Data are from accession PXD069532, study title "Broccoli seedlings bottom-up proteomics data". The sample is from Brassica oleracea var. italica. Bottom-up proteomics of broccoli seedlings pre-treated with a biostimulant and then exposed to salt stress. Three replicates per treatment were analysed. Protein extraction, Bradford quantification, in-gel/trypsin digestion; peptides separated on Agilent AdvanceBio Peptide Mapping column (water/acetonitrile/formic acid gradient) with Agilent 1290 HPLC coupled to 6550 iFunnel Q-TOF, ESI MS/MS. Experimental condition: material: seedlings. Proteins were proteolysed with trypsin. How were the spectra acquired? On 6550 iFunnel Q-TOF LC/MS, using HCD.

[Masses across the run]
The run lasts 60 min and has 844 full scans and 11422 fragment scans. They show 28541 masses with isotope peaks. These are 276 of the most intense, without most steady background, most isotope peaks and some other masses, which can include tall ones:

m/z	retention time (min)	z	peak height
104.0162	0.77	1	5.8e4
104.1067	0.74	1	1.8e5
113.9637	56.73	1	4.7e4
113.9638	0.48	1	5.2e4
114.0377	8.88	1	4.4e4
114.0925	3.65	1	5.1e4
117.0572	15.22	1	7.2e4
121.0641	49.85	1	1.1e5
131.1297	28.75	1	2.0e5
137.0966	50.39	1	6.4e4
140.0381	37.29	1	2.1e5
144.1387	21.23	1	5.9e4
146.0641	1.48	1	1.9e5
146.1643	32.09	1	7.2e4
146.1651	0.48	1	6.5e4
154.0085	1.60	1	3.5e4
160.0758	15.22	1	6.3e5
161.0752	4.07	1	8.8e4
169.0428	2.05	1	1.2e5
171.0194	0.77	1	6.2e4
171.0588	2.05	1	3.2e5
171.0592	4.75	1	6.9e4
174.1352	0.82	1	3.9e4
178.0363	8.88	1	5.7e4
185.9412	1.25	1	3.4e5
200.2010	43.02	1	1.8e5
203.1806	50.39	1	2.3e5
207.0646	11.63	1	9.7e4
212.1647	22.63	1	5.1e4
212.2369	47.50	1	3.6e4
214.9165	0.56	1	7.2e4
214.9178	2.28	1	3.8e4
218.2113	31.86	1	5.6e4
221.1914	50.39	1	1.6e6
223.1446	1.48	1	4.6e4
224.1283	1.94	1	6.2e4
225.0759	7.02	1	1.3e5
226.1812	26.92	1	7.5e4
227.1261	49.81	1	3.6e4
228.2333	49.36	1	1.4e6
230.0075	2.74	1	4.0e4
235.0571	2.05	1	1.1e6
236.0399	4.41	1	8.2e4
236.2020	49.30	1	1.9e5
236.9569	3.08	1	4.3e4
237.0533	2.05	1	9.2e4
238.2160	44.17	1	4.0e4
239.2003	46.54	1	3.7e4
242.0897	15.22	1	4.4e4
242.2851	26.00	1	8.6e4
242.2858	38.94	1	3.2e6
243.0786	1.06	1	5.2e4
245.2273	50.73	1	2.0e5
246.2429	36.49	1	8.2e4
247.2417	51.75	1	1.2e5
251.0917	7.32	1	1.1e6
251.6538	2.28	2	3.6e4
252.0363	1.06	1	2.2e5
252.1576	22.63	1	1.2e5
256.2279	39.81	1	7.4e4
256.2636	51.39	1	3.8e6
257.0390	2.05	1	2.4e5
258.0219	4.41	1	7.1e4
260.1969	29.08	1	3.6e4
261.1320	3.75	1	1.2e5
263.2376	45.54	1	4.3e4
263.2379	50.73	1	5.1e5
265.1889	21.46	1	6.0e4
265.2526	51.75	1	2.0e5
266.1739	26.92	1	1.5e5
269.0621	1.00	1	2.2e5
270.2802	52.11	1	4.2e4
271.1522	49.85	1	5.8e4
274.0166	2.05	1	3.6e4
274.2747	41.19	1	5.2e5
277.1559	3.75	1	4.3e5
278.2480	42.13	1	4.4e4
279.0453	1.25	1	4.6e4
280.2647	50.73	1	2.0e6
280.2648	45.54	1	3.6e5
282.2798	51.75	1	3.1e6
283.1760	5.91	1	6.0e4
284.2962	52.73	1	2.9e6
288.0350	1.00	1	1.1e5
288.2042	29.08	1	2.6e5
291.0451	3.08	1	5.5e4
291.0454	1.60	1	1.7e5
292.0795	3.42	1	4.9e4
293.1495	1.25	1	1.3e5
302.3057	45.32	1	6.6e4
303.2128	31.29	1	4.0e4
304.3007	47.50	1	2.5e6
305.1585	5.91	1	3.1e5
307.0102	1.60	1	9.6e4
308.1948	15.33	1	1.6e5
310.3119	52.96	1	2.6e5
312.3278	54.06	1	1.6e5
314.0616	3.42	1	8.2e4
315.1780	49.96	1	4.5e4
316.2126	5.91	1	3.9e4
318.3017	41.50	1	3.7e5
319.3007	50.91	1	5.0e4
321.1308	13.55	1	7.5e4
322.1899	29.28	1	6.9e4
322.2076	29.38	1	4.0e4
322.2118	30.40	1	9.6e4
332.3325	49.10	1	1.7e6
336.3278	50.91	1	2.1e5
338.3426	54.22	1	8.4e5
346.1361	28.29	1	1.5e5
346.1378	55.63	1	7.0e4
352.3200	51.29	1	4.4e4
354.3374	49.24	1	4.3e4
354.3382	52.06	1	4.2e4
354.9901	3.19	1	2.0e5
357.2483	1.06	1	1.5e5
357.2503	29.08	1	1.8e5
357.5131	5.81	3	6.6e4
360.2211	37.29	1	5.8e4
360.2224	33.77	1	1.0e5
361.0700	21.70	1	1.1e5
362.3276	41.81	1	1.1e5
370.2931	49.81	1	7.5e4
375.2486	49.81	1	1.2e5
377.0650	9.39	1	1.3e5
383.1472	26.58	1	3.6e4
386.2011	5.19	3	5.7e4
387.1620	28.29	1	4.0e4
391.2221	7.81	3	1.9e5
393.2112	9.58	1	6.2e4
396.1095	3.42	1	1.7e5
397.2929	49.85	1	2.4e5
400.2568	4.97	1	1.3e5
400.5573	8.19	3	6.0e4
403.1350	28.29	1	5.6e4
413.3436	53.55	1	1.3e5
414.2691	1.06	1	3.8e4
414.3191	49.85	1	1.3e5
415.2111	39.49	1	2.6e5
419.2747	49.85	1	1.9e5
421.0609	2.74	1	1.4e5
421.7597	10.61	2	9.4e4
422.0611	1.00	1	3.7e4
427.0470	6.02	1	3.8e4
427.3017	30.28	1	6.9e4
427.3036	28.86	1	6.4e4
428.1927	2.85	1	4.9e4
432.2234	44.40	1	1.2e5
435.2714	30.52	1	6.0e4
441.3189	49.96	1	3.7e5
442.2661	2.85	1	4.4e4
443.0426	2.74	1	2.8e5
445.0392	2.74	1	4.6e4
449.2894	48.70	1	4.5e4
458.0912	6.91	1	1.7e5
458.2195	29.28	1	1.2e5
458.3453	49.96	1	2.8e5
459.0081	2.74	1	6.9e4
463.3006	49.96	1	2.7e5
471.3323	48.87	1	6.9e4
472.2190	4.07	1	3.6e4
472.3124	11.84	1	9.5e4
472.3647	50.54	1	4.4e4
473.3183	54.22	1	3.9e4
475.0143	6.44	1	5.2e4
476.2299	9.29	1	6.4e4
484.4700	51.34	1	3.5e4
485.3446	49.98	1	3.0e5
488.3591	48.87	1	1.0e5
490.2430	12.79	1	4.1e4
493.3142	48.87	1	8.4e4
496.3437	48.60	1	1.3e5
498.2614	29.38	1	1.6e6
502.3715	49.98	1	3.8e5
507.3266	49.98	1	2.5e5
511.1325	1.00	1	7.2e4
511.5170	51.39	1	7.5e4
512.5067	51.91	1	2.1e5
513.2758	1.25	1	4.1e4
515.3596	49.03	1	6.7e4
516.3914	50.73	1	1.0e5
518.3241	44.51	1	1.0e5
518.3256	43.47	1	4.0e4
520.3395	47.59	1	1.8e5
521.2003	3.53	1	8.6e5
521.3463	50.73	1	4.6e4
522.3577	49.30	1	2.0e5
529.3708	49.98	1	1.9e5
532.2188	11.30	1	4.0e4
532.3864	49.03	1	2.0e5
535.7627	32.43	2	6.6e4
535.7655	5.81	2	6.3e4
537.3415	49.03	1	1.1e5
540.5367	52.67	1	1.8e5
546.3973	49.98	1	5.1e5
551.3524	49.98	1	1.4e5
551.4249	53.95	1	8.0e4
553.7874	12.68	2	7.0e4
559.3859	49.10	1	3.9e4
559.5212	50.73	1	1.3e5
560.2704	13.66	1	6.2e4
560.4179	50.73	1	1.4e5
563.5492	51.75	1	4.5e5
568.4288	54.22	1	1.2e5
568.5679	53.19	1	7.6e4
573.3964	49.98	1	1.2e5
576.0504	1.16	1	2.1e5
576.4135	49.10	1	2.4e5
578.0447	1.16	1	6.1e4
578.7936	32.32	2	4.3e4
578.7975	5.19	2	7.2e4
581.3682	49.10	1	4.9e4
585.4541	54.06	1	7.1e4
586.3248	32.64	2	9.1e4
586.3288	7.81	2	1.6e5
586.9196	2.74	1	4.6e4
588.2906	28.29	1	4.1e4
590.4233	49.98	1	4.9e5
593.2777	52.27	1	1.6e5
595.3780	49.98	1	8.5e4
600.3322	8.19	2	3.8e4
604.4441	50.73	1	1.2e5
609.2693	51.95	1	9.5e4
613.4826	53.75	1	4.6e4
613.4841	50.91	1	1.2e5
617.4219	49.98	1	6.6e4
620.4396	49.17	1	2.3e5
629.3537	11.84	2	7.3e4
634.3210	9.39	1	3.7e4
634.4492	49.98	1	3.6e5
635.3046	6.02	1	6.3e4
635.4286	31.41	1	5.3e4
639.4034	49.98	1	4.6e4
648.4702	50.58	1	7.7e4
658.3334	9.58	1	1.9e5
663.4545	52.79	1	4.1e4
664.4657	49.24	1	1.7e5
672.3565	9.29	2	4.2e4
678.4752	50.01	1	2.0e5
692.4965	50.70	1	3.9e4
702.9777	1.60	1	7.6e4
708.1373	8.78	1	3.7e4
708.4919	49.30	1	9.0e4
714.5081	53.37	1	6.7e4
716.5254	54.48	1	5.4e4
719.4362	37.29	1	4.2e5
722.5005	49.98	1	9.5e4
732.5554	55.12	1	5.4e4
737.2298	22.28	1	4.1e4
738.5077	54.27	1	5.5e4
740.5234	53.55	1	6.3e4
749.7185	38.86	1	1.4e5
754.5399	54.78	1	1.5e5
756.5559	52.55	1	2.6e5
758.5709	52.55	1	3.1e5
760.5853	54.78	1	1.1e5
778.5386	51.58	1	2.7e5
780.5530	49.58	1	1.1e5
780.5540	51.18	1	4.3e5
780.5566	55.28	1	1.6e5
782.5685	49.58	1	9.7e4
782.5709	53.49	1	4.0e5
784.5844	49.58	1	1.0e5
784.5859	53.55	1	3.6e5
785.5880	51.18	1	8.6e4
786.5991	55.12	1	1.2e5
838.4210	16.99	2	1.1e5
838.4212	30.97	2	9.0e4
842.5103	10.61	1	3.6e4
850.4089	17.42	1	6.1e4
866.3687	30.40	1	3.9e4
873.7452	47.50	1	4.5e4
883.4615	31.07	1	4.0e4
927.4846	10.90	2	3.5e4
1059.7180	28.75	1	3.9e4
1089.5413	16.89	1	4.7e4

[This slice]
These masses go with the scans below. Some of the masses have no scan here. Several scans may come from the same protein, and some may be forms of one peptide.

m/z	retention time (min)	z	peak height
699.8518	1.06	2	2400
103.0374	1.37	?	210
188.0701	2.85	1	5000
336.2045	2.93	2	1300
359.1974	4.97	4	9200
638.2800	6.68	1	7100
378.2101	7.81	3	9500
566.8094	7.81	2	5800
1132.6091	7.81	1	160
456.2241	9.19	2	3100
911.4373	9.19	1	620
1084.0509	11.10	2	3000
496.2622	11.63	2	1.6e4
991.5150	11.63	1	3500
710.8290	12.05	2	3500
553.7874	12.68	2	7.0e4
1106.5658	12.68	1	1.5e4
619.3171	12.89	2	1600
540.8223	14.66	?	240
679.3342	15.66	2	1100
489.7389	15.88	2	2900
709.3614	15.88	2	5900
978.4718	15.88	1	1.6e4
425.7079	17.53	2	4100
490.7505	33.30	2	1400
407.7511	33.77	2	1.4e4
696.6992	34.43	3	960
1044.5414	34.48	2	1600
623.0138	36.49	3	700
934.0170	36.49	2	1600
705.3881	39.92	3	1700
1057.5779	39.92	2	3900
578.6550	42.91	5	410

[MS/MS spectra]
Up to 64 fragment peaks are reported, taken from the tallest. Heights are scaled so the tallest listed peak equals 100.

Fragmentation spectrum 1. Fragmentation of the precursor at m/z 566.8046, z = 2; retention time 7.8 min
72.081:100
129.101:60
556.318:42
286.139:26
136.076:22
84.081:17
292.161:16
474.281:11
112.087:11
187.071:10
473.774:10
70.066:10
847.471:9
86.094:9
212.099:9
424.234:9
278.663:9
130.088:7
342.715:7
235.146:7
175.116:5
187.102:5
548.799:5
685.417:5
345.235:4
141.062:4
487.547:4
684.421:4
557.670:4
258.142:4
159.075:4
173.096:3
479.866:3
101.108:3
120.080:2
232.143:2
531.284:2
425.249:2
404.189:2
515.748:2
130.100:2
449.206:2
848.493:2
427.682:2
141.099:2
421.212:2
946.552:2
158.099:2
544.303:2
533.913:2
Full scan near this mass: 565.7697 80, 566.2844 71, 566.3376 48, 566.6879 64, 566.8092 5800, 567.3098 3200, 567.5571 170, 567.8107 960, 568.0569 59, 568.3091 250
Ions assigned:
70.066 → imm. P
72.081 → imm. V
84.081 → imm. K-NH3
86.094 → imm. L/I
101.108 → imm. K
112.087 → imm. R-NH3
136.076 → imm. Y
159.075 → a2
175.116 → y1
187.071 → b2
232.143 → y2
258.142 → a3
278.663 → y5++
286.139 → b3
342.715 → y6++
449.206 → b4
473.774 → y8++
531.284 → y9++
556.318 → y5
684.421 → y6
847.471 → y7
946.552 → y8
Top candidate: ADVYKPNLGR 99%

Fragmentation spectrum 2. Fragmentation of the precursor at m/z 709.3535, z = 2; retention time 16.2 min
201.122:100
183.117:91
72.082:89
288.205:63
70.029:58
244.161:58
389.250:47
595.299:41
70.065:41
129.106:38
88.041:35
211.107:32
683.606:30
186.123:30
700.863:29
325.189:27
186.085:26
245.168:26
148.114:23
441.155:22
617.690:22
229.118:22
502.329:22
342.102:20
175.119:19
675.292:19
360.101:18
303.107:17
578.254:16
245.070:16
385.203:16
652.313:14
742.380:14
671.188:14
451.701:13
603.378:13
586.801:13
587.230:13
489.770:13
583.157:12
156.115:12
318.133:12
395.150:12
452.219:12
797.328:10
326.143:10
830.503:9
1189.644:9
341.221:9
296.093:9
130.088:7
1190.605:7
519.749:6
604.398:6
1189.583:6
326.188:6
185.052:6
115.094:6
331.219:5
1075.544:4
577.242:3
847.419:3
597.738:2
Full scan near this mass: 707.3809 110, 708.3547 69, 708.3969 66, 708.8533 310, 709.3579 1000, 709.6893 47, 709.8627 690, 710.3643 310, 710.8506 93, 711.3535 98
Ions assigned:
72.082 → imm. V
175.119 → y1
201.122 → a2
211.107 → b2-H2O
229.118 → b2
288.205 → y2
360.101 → int DDE
389.250 → y3
441.155 → b4-H2O
502.329 → y4
586.801 → y10-NH3++
595.299 → y10++
603.378 → y5
797.328 → b7-H2O
830.503 → y7
1189.583 → y10
Top candidate: EVDDENLTLTLR 99%

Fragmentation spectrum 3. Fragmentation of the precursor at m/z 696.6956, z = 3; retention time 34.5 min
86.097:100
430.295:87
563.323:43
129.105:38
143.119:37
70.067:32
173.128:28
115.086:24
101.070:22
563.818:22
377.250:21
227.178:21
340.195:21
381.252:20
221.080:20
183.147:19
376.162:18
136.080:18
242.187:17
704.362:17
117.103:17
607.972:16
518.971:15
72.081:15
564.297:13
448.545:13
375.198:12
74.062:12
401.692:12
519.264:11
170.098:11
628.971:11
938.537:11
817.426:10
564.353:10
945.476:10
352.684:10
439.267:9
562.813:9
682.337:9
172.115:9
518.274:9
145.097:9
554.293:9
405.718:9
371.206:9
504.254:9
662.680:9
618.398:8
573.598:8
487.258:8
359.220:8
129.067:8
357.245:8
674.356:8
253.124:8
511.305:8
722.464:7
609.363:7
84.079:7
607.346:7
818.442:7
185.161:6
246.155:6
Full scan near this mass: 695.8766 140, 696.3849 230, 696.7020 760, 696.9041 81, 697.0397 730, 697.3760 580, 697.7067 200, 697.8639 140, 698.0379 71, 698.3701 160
Ions assigned:
70.067 → imm. P
72.081 → imm. V
86.097 → imm. L/I
101.070 → imm. Q
143.119 → a2
246.155 → y2
352.684 → y6++
375.198 → y3
381.252 → b4
609.363 → b6
704.362 → y6
Top candidate: GLPLEVISNGYQISLEEAR 90%

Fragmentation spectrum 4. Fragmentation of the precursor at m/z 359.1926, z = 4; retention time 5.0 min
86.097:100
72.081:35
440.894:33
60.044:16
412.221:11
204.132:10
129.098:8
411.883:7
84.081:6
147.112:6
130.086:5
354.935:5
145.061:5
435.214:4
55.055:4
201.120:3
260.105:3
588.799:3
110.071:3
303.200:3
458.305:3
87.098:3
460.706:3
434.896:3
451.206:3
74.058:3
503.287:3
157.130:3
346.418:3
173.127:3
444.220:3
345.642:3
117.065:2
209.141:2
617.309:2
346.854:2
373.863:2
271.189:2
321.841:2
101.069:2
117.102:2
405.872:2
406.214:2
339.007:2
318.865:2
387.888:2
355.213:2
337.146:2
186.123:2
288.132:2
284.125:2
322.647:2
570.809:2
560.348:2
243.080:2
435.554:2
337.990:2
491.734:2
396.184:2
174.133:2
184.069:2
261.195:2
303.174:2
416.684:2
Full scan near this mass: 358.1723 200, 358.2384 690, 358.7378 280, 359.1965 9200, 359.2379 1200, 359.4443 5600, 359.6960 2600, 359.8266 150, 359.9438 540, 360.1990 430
Ions assigned:
60.044 → imm. S
72.081 → imm. V
74.058 → y1++
84.081 → imm. K-NH3
86.097 → imm. L/I
87.098 → imm. L/I M+1
110.071 → imm. H
117.065 → int SG-CO
130.086 → y1-NH3
145.061 → int SG
147.112 → y1
173.127 → a2
186.123 → y2-H2O
201.120 → b2
204.132 → y2
284.125 → b6++
303.200 → y3
354.935 → precursor-NH3++++
373.863 → y11+++
411.883 → y13+++
440.894 → y14+++
560.348 → y6
588.799 → y12++
617.309 → y13++
Top candidate: LSGGDHVHAGTVVGK 90%

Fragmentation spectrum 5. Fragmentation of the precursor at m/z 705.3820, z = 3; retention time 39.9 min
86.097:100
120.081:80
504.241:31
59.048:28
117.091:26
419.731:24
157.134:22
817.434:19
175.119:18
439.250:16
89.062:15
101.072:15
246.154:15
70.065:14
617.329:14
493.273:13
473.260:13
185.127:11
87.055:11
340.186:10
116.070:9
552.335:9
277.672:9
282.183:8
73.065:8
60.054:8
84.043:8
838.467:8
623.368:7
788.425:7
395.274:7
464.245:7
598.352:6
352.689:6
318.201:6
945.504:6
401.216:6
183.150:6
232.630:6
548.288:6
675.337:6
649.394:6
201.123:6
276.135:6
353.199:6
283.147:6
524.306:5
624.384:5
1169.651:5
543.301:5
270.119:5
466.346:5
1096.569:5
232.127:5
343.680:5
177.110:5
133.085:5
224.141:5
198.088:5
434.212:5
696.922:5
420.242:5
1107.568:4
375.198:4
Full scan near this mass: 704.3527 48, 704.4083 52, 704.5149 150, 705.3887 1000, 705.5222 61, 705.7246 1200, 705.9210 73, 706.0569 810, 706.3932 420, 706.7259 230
Ions assigned:
70.065 → imm. P
84.043 → imm. E-H2O
86.097 → imm. L/I
87.055 → imm. N
101.072 → imm. Q
120.081 → imm. F
157.134 → a2
175.119 → y1
185.127 → b2
201.123 → int IS
246.154 → y2
276.135 → int FQ
282.183 → b3
340.186 → int PLE
343.680 → y6-H2O++
352.689 → y6++
375.198 → y3
464.245 → y8-H2O++
473.260 → y8++
504.241 → y4
524.306 → b5
552.335 → int PLEVL
617.329 → y5
623.368 → b6
817.434 → y7
945.504 → y8
1169.651 → b11
Top candidate: ALPLEVLTNAFQISLEEAR 99%

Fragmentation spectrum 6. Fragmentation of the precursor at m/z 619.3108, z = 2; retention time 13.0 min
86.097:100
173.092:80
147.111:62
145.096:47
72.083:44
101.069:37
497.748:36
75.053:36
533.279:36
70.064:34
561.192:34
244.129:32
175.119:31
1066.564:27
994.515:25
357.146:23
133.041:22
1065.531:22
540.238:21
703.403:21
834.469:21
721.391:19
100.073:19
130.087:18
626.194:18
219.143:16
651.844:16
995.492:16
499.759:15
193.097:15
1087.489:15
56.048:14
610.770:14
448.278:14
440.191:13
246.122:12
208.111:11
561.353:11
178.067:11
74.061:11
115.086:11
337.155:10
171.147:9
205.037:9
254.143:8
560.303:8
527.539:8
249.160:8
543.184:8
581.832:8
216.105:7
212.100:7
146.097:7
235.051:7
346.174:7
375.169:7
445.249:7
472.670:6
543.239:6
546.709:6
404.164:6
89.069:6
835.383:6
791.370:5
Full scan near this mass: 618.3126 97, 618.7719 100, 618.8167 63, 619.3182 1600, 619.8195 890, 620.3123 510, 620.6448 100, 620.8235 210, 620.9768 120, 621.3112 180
Ions assigned:
72.083 → imm. V
74.061 → a1
86.097 → imm. L/I
130.087 → y1-NH3
145.096 → a2
146.097 → a2 M+1
147.111 → y1
173.092 → b2
244.129 → b3
375.169 → int C(cam)LT
404.164 → b4
448.278 → y4
497.748 → y8++
533.279 → y9++
561.353 → y5
721.391 → y6
834.469 → y7
994.515 → y8
1065.531 → y9
Top candidate: TAAC(cam)LC(cam)LTTVK 99%

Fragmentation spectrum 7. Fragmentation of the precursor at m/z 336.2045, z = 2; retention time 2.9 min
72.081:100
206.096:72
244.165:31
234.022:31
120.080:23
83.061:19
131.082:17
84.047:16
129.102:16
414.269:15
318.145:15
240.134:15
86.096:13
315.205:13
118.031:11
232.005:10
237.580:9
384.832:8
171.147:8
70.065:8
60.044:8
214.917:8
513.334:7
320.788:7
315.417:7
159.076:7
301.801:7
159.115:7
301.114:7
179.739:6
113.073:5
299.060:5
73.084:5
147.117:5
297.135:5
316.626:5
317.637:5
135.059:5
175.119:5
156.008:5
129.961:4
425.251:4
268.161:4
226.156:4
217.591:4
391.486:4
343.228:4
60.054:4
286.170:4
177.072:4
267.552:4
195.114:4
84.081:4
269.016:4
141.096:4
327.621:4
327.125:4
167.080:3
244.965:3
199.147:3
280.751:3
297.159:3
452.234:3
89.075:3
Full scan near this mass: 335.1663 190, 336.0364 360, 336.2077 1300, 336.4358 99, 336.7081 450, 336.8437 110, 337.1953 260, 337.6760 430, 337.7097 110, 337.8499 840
Ions assigned:
60.044 → imm. S
70.065 → imm. P
72.081 → imm. V
73.084 → imm. V M+1
84.081 → imm. K-NH3
129.102 → y1-H2O
131.082 → a2
159.076 → b2
226.156 → y2-H2O
240.134 → b3-H2O
244.165 → y2
315.205 → y3
414.269 → y4
513.334 → y5
Top candidate: ASVVAPK 95%

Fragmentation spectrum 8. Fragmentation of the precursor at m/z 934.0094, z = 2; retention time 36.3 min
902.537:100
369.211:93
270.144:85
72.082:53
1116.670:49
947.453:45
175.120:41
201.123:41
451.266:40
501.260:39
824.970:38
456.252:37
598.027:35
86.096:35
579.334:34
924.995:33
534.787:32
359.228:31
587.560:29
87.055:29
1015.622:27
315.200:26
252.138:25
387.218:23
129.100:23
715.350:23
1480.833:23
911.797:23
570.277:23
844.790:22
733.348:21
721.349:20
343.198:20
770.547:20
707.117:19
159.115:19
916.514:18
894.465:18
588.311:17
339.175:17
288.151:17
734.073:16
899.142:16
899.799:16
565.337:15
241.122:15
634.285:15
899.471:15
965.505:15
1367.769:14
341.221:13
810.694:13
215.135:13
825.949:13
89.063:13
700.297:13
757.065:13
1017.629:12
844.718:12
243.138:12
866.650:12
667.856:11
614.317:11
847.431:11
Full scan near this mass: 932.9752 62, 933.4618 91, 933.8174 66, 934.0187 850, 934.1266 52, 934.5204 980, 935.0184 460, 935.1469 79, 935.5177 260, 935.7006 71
Ions assigned:
72.082 → imm. V
86.096 → imm. L/I
87.055 → imm. N
175.120 → y1
201.123 → b2
270.144 → b3-H2O
288.151 → b3
359.228 → a4
369.211 → b4-H2O
387.218 → b4
451.266 → y3
501.260 → b5
570.277 → b6-H2O
579.334 → y4
733.348 → b7-H2O
824.970 → y14-H2O++
902.537 → y7
924.995 → precursor-H2O++
965.505 → b9
1015.622 → y8
1116.670 → y9
1480.833 → y12
Top candidate: VTSVNSYTLPILQYIR 99%

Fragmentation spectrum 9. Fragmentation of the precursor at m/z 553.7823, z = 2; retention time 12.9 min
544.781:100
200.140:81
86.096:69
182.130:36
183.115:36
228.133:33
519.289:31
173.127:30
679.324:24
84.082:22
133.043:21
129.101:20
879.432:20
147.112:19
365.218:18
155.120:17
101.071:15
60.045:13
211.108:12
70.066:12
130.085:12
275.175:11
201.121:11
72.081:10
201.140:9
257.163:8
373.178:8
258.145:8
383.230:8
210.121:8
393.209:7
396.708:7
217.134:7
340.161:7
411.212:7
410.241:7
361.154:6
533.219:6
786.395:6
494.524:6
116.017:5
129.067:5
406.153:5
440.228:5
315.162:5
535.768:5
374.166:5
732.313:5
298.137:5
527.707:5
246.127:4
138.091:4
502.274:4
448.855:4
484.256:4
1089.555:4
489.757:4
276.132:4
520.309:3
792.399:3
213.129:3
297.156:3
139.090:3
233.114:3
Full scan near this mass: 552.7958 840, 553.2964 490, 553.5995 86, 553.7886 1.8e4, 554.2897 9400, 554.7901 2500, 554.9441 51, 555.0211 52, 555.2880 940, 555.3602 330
Ions assigned:
60.045 → imm. S
70.066 → imm. P
72.081 → imm. V
84.082 → imm. K-NH3
86.096 → imm. L/I
101.071 → a1
129.101 → y1-H2O
130.085 → y1-NH3
133.043 → imm. C(cam)
147.112 → y1
173.127 → int SI-CO
200.140 → a2
201.121 → int SI
201.140 → a2 M+1
210.121 → b2-H2O
211.108 → b2-NH3
228.133 → b2
258.145 → y2-NH3
275.175 → y2
276.132 → int FQ
297.156 → b3-H2O
298.137 → b3-NH3
315.162 → b3
340.161 → y5++
361.154 → int SIC(cam)
396.708 → y6++
410.241 → b4-H2O
440.228 → y7++
489.757 → y8++
502.274 → y4-NH3
519.289 → y4
533.219 → int C(cam)PFQ
544.781 → precursor-H2O++
679.324 → y5
792.399 → y6
879.432 → y7
Top candidate: QVSIC(cam)PFQK 99%

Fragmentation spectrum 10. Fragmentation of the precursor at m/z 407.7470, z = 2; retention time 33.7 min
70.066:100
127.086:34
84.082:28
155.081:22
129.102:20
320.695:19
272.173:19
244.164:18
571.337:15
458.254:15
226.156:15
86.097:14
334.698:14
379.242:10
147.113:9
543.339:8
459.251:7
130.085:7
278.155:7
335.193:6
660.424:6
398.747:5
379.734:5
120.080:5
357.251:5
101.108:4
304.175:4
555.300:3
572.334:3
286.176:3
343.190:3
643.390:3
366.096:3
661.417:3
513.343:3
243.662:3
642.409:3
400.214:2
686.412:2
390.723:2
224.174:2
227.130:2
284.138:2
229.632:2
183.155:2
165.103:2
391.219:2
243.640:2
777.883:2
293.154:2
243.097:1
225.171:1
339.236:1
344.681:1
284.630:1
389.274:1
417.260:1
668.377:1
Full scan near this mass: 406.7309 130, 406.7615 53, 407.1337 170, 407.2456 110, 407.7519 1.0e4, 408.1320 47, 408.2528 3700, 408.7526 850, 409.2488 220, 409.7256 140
Ions assigned: nothing assigned
Top candidate: none found

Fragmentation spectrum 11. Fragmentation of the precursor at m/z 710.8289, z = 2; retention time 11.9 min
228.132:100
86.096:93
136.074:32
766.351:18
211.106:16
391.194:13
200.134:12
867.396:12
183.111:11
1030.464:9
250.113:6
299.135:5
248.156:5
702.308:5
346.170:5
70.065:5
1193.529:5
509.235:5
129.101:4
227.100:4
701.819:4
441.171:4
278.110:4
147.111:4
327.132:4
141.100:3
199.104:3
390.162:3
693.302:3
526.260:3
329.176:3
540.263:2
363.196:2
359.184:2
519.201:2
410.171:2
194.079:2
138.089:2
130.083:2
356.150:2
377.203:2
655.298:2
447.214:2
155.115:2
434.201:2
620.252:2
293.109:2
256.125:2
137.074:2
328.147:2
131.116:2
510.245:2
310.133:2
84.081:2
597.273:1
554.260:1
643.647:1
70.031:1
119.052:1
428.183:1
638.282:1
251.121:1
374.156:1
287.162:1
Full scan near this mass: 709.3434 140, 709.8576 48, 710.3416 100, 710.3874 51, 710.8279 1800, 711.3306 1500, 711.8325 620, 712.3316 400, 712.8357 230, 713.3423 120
Ions assigned:
70.065 → imm. P
84.081 → imm. K-NH3
86.096 → imm. L/I
129.101 → y1-H2O
130.083 → y1-NH3
136.074 → imm. Y
147.111 → y1
199.104 → int TP
200.134 → a2
211.106 → b2-NH3
227.100 → int PE
228.132 → b2
248.156 → y2
278.110 → int NY
293.109 → int EY
299.135 → int YY-CO
327.132 → int YY
328.147 → int TPE
359.184 → y3-H2O
363.196 → a3
377.203 → y3
390.162 → int PEY
391.194 → b3
434.201 → y7++
441.171 → int NYY
519.201 → int PEYE
526.260 → a4
540.263 → y4
554.260 → b4
597.273 → y9++
620.252 → int PEYET
638.282 → b5-NH3
655.298 → b5
701.819 → precursor-H2O++
702.308 → precursor-NH3++
766.351 → y6
867.396 → y7
1030.464 → y8
1193.529 → y9
Top candidate: LNYYTPEYETK 99%

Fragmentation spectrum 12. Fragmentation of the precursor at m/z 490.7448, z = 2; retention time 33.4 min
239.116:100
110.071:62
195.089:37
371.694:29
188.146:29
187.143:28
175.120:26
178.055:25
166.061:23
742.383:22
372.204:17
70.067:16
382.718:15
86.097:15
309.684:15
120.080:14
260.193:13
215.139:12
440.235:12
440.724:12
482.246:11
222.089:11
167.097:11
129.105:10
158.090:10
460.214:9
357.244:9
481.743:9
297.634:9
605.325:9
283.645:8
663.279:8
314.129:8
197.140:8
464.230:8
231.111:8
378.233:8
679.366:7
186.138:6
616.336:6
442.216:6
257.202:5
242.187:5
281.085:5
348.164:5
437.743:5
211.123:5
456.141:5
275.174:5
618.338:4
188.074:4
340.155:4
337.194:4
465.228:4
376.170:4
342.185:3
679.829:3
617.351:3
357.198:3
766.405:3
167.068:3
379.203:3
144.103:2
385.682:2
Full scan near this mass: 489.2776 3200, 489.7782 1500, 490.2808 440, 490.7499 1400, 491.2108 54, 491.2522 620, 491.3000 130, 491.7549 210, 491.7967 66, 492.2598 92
Ions assigned:
86.097 → imm. L/I
110.071 → imm. H
158.090 → y1-NH3
175.120 → y1
211.123 → a2
239.116 → b2
371.694 → y6++
376.170 → b3
481.743 → precursor-H2O++
482.246 → precursor-H2O++ M+1
605.325 → y5
742.383 → y6
Top candidate: THHDITTR 70%

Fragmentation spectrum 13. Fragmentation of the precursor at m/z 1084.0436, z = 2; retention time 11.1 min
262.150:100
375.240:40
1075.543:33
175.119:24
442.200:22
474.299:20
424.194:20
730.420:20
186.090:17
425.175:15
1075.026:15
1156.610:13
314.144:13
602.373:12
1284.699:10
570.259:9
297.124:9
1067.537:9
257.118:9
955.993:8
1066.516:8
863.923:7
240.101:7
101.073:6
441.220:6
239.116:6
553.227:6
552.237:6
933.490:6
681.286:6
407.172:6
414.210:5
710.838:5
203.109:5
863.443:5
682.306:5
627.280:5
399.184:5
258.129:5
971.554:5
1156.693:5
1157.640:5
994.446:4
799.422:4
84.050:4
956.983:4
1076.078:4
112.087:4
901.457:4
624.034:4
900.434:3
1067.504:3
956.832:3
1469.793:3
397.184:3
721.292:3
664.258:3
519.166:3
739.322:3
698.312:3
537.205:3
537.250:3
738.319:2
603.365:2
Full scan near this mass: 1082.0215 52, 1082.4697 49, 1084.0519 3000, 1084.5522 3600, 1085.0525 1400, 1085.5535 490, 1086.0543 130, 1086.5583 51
Ions assigned:
112.087 → imm. R-NH3
175.119 → y1
239.116 → b2-H2O
240.101 → b2-NH3
262.150 → y2
297.124 → b3-NH3
314.144 → b3
375.240 → y3
414.210 → a4
424.194 → b4-H2O
425.175 → b4-NH3
442.200 → b4
474.299 → y4
553.227 → b5-NH3
570.259 → b5
602.373 → y5
681.286 → b6-NH3
698.312 → b6
730.420 → y6
738.319 → b7-NH3
799.422 → y14++
863.443 → y15++
955.993 → y17++
971.554 → y8
994.446 → b9-NH3
1075.026 → precursor-H2O++
1075.543 → precursor-NH3++
1284.699 → y11
1469.793 → y13
Top candidate: QQGQQQGQQGQQLQQVISR 75%

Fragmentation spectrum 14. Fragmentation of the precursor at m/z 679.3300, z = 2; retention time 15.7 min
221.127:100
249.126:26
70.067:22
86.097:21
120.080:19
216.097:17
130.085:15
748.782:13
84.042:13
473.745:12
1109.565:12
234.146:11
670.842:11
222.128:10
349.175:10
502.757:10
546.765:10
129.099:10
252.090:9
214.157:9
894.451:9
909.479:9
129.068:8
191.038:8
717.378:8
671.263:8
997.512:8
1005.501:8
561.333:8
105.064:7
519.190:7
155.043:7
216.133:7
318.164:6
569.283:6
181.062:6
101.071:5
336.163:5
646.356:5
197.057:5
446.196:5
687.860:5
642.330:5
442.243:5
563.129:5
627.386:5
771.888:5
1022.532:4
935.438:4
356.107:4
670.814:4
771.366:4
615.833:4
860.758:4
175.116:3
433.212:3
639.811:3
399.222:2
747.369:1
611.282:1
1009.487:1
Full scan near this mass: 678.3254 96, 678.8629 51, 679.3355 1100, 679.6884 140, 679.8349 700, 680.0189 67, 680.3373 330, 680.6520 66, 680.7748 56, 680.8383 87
Ions assigned:
86.097 → imm. L/I
101.071 → imm. Q
120.080 → imm. F
130.085 → y1-NH3
216.133 → y2-H2O
221.127 → a2
234.146 → y2
249.126 → b2
336.163 → b3
349.175 → y3
433.212 → int FGEV
446.196 → b4-H2O
502.757 → y9-H2O++
546.765 → y10-NH3++
561.333 → y5
611.282 → b5
670.814 → precursor-NH3++
894.451 → y8
1005.501 → y9-NH3
1009.487 → b9
1022.532 → y9
1109.565 → y10
Top candidate: TFSQFGEVIDSK 99%

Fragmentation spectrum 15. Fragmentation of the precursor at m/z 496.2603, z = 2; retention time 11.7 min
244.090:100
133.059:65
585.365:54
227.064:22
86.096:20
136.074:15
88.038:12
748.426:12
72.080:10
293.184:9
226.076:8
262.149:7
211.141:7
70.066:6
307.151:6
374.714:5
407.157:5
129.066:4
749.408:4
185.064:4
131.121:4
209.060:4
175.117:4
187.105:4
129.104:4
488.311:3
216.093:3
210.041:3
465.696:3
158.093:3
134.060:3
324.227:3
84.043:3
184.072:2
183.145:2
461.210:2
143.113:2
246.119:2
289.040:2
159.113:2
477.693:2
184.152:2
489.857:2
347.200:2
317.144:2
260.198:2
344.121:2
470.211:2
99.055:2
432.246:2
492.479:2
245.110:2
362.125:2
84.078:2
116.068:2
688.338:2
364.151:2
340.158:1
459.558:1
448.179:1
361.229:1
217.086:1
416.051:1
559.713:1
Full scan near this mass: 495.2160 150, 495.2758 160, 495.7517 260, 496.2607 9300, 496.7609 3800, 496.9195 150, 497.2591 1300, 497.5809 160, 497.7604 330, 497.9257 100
Ions assigned:
70.066 → imm. P
84.043 → imm. Q-NH3
86.096 → imm. L/I
88.038 → a1
136.074 → imm. Y
158.093 → y1-NH3
175.117 → y1
211.141 → int PL
216.093 → a2
226.076 → b2-H2O
227.064 → b2-NH3
244.090 → b2
262.149 → y2
293.184 → y5++
324.227 → int PLI
374.714 → y6++
407.157 → b3
488.311 → y4
585.365 → y5
748.426 → y6
Top candidate: DQYPLISR 95%

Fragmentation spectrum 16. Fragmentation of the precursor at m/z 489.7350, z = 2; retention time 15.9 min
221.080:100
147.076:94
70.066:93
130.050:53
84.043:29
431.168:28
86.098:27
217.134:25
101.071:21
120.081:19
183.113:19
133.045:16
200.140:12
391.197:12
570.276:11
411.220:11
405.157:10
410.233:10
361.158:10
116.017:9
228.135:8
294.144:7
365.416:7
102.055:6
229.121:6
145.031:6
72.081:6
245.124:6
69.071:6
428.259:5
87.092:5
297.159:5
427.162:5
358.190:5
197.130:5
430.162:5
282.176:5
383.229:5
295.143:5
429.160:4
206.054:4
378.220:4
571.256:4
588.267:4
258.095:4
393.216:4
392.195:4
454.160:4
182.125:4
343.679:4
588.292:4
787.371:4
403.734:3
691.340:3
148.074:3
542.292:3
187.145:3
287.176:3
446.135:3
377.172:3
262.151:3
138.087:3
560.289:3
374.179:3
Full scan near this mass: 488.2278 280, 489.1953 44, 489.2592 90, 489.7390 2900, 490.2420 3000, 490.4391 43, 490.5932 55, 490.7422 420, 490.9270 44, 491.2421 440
Against scan 9, the neutral mass is about 128.09 Da lighter. Recurring here: scan 9's b2. Moved by the same mass: that scan's y2 to 147.076 (y1 here), y4 to 391.197 (y3 here).
Ions assigned:
70.066 → imm. P
72.081 → imm. V
84.043 → imm. Q-NH3
86.098 → imm. L/I
101.071 → a1
120.081 → imm. F
130.050 → y1-NH3
147.076 → y1
200.140 → a2
228.135 → b2
287.176 → a3
294.144 → y2
297.159 → b3-H2O
391.197 → y3
405.157 → int C(cam)PF
410.233 → b4-H2O
411.220 → b4-NH3
560.289 → a5
570.276 → b5-H2O
571.256 → b5-NH3
588.292 → b5
Top candidate: QVSIC(cam)PFQ 90%

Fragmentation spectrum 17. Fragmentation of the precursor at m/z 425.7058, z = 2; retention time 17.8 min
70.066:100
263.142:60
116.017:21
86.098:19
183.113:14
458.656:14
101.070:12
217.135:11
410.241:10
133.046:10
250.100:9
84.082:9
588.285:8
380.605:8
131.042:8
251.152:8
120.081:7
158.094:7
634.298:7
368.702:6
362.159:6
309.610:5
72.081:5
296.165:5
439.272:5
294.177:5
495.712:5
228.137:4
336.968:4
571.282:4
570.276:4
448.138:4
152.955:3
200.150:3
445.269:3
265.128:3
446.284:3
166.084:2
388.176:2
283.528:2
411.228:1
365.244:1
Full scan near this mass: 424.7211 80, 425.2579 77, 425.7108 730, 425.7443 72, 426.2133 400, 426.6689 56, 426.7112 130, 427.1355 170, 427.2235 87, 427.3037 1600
Relative to scan 16, this peptide measures about 128.06 Da lighter. Shared peaks include scan 16's b2 and b5. Moved by the same mass: scan 16's y2 to 166.084 (y1 here), y3 to 263.142 (y2 here).
Ions assigned:
70.066 → imm. P
72.081 → imm. V
86.098 → imm. L/I
101.070 → a1
120.081 → imm. F
166.084 → y1
228.137 → b2
263.142 → y2
410.241 → b4-H2O
411.228 → b4-NH3
570.276 → b5-H2O
588.285 → b5
Top candidate: QVSIC(cam)PF 80%

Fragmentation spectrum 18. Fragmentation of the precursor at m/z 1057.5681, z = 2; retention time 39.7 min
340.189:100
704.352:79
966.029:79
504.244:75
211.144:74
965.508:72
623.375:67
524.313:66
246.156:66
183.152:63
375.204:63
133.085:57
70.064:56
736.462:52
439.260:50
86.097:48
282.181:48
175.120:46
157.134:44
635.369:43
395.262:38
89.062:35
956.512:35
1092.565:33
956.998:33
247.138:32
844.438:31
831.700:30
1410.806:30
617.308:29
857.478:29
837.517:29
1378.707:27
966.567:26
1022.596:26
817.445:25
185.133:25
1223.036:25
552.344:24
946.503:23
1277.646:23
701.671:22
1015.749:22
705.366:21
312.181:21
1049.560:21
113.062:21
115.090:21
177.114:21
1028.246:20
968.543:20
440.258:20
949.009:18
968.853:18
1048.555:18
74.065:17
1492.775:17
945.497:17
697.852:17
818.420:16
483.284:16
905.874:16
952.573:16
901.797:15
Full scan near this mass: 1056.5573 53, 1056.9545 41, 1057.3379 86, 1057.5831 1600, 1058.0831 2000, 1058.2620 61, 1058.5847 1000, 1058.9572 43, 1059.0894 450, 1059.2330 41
Same neutral mass as scan 5, at another charge and at about the same time. Shared peaks include scan 5's b5, b6, y1, y2, y3, y4, y7 and y8.
Ions assigned:
70.064 → imm. P
86.097 → imm. L/I
157.134 → a2
175.120 → y1
211.144 → int LP
246.156 → y2
282.181 → b3
340.189 → int PLE
375.204 → y3
395.262 → b4
504.244 → y4
524.313 → b5
552.344 → int PLEVL
623.375 → b6
704.352 → y6
736.462 → b7
817.445 → y7
837.517 → b8
945.497 → y8
956.512 → y17-H2O++
956.998 → y17-NH3++
965.508 → y17++
1022.596 → b10
1048.555 → precursor-H2O++
1092.565 → y9
1277.646 → y11
1378.707 → y12
1410.806 → b13
Top candidate: ALPLEVLTNAFQISLEEAR 99%

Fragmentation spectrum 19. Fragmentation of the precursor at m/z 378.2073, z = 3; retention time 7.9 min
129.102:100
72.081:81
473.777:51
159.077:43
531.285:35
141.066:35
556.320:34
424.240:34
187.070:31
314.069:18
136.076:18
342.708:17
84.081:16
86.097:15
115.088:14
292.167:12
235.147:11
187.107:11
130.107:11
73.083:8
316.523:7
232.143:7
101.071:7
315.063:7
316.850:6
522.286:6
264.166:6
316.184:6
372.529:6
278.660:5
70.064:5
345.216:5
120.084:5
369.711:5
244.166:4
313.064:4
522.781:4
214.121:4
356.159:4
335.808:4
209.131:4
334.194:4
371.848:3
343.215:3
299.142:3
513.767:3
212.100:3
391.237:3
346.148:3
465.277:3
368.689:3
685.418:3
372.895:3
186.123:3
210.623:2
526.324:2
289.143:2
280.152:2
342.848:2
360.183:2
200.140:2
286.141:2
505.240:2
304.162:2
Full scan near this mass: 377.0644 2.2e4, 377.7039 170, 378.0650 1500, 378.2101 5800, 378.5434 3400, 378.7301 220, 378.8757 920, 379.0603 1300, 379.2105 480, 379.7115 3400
The same neutral mass as scan 1, at another charge and at about the same time. The peaks in common include scan 1's b2, b3, y2, y5, y5++, y6++, y8++ and y9++.
Ions assigned:
70.064 → imm. P
72.081 → imm. V
84.081 → imm. K-NH3
86.097 → imm. L/I
136.076 → imm. Y
159.077 → a2
187.070 → b2
212.100 → int PN
232.143 → y2
278.660 → y5++
280.152 → b5-H2O++
286.141 → b3
316.184 → y8+++
334.194 → y6-NH3++
342.708 → y6++
345.216 → y3
372.529 → precursor-NH3+++
424.240 → y7++
473.777 → y8++
522.286 → y9-H2O++
522.781 → y9-NH3++
531.285 → y9++
556.320 → y5
Top candidate: ADVYKPNLGR 90%

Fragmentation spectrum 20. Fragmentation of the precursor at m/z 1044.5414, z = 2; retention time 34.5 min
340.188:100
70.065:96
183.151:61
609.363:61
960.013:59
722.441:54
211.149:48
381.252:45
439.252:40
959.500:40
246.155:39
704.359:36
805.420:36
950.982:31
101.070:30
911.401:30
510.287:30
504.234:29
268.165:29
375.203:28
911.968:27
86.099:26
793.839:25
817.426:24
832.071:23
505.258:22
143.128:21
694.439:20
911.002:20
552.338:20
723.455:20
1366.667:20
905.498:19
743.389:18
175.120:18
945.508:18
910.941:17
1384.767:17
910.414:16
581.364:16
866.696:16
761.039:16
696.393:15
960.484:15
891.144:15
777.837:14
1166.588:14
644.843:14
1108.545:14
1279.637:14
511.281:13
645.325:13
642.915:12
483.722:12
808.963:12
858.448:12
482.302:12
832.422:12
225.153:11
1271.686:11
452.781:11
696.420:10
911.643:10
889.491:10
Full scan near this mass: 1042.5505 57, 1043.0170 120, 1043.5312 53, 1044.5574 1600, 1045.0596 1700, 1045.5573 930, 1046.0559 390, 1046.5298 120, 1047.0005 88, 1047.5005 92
Same neutral mass as scan 3, in a different charge state and at about the same time. The peaks in common include that scan's b4, b6, y2, y3 and y6.
Ions assigned:
70.065 → imm. P
86.099 → imm. L/I
101.070 → imm. Q
175.120 → y1
246.155 → y2
268.165 → b3
340.188 → int PLE
375.203 → y3
381.252 → b4
482.302 → a5
504.234 → y4
510.287 → b5
552.338 → int PLEVI
581.364 → a6
609.363 → b6
704.359 → y6
722.441 → b7
817.426 → y7
905.498 → b9-H2O
945.508 → y8
950.982 → y17-NH3++
959.500 → y17++
1108.545 → y9
1271.686 → b12
1279.637 → y11
1366.667 → y12
1384.767 → b13
Top candidate: GLPLEVISNGYQISLEEAR 99%

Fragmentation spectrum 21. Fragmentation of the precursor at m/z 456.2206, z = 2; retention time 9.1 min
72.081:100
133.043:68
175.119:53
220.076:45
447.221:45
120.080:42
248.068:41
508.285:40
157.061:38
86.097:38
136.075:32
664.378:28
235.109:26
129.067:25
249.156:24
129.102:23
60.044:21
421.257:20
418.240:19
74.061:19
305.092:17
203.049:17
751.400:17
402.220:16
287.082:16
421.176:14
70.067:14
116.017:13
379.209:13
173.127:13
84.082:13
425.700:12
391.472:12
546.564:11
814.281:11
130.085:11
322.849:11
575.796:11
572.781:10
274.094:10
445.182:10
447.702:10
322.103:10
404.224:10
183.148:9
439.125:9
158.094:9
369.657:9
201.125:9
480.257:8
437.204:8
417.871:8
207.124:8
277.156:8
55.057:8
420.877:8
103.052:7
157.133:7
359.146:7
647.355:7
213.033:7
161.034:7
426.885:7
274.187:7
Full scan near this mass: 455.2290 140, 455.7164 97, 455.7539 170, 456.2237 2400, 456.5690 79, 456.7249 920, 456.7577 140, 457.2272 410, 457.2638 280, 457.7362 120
Ions assigned:
60.044 → imm. S
72.081 → imm. V
120.080 → imm. F
133.043 → a1
158.094 → y1-NH3
175.119 → y1
220.076 → a2
235.109 → int SF
248.068 → b2
274.187 → y2
287.082 → b3-H2O
305.092 → b3
404.224 → y3-NH3
421.257 → y3
447.221 → precursor-H2O++
447.702 → precursor-NH3++
508.285 → y4
647.355 → y6-NH3
664.378 → y6
751.400 → y7
Top candidate: C(cam)SGVSFVR 99%

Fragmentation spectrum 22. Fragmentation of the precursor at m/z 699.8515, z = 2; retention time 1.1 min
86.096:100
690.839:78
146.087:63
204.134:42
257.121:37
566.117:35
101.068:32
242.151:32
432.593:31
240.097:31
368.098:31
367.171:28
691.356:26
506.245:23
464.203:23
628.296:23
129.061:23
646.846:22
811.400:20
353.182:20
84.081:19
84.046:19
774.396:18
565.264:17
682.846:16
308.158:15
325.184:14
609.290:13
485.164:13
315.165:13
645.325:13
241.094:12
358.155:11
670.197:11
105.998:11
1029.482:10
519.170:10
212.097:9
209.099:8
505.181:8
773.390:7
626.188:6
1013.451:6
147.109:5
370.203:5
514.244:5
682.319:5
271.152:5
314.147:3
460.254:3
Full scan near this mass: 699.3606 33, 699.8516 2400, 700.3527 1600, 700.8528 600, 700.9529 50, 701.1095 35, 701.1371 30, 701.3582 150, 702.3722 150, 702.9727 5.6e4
Ions assigned:
84.081 → imm. K-NH3
86.096 → imm. L/I
101.068 → a1
147.109 → y1
204.134 → y2
240.097 → b2-NH3
257.121 → b2
315.165 → y3-NH3
353.182 → b3-NH3
370.203 → b3
460.254 → y4
609.290 → b5-NH3
628.296 → y6-NH3
645.325 → y6
690.839 → precursor-H2O++
691.356 → precursor-NH3++
773.390 → y7
811.400 → b7
1029.482 → y9
Top candidate: QQIQQQGQQQGK 99%

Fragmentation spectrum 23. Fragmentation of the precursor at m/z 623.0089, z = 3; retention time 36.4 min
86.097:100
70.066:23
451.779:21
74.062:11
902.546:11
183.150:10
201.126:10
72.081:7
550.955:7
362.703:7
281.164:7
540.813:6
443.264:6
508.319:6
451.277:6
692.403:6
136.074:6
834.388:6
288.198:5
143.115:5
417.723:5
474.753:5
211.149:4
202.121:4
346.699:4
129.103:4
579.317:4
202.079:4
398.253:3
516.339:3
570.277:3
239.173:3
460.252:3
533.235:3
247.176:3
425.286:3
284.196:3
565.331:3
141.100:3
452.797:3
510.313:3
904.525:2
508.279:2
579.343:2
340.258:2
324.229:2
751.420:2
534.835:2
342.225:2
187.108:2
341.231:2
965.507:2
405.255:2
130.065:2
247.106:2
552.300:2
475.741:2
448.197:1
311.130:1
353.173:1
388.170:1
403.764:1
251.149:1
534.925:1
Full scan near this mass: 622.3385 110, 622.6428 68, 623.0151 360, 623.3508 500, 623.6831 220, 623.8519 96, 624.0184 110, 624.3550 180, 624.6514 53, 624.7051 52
Same neutral mass as scan 8, in a different charge state and at about the same time. Shared peaks include scan 8's b2, b9 and y7.
Ions assigned:
70.066 → imm. P
72.081 → imm. V
86.097 → imm. L/I
136.074 → imm. Y
187.108 → int SV
201.126 → b2
288.198 → y2
324.229 → int LPI
443.264 → y7-NH3++
451.779 → y7++
508.319 → y8++
570.277 → b6-H2O
579.317 → y4
692.403 → y5
834.388 → b8-H2O
902.546 → y7
965.507 → b9
Top candidate: VTSVNSYTLPILQYIR 85%

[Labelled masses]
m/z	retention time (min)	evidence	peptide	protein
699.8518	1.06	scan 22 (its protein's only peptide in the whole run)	QQIQQQGQQQGK	Bifunctional inhibitor/plant lipid transfer protein/seed storage helical domain-containing protein (A0A3P6FQN1) (rests on one peptide)
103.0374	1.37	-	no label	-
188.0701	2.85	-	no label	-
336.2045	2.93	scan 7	ASVVAPK	20 kDa chaperonin, chloroplastic (A0A3P6DHY4)
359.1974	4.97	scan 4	LSGGDHVHAGTVVGK	rbcL
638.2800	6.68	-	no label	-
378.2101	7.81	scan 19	ADVYKPNLGR	11S globulin (A0A3P6F8X0)
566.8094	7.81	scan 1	ADVYKPNLGR	11S globulin (A0A3P6F8X0)
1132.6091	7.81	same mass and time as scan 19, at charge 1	ADVYKPNLGR	11S globulin (A0A3P6F8X0)
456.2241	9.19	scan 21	C(cam)SGVSFVR	11S globulin (A0A3P6EW49)
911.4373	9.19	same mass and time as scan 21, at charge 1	C(cam)SGVSFVR	11S globulin (A0A3P6EW49)
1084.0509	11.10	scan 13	QQGQQQGQQGQQLQQVISR (uncertain)	-
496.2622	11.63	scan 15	DQYPLISR	Oleosin (A0A3P6E7Z2)
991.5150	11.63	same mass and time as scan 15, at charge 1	DQYPLISR	Oleosin (A0A3P6E7Z2)
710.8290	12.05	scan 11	LNYYTPEYETK	rbcL
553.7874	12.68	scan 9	QVSIC(cam)PFQK	Bifunctional inhibitor/plant lipid transfer protein/seed storage helical domain-containing protein (A0A3P6A066)
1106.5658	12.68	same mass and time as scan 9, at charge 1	QVSIC(cam)PFQK	Bifunctional inhibitor/plant lipid transfer protein/seed storage helical domain-containing protein (A0A3P6A066)
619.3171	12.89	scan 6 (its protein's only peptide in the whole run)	TAAC(cam)LC(cam)LTTVK	60S ribosomal protein L7a (A0A3P6ATX9) (rests on one peptide)
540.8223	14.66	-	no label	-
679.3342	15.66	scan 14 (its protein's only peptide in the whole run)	TFSQFGEVIDSK	RRM domain-containing protein (A0A3P6BH77) (rests on one peptide)
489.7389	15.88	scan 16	QVSIC(cam)PFQ	Bifunctional inhibitor/plant lipid transfer protein/seed storage helical domain-containing protein (A0A3P6A066)
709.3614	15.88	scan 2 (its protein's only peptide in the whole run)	EVDDENLTLTLR	Bet v I/Major latex protein domain-containing protein (A0A3P6F9M2) (rests on one peptide)
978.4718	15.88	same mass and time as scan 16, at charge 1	QVSIC(cam)PFQ	Bifunctional inhibitor/plant lipid transfer protein/seed storage helical domain-containing protein (A0A3P6A066)
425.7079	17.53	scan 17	QVSIC(cam)PF (uncertain)	Bifunctional inhibitor/plant lipid transfer protein/seed storage helical domain-containing protein (A0A3P6A066), if the peptide is right
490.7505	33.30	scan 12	THHDITTR (uncertain)	Oleosin (A0A3P6E7Z2), if the peptide is right
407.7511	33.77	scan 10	no label	-
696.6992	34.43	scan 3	GLPLEVISNGYQISLEEAR	11S globulin (A0A3P6EW49)
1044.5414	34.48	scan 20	GLPLEVISNGYQISLEEAR	11S globulin (A0A3P6EW49)
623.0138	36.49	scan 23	VTSVNSYTLPILQYIR	11S globulin (A0A3P6F8X0)
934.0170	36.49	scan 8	VTSVNSYTLPILQYIR	11S globulin (A0A3P6F8X0)
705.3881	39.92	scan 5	ALPLEVLTNAFQISLEEAR	11S globulin (A0A3P6F8X0)
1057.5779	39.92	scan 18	ALPLEVLTNAFQISLEEAR	11S globulin (A0A3P6F8X0)
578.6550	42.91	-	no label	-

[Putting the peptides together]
- Scans 1, 5, 8, 18, 19 and 23: 3 peptides of 11S globulin (BOLC1T01059H, A0A3P6F8X0). These scans cover residues 321-346 and 444-462 of its 490 residues.
- Scans 3, 20 and 21: 2 peptides of 11S globulin (BOLC7T43205H, A0A3P6EW49). These scans cover residues 63-70 and 443-461 of its 489 residues.
- Scans 4 and 11: 2 peptides of Ribulose bisphosphate carboxylase large chain (rbcL, P48686). These scans cover residues 22-32 and 320-334 of its 479 residues.
- Scans 9 and 16: 2 peptides of Bifunctional inhibitor/plant lipid transfer protein/seed storage helical domain-containing protein (BOLC3T13500H, A0A3P6A066). These scans cover residues 170-178 of its 186 residues. Scan 17 may belong here too.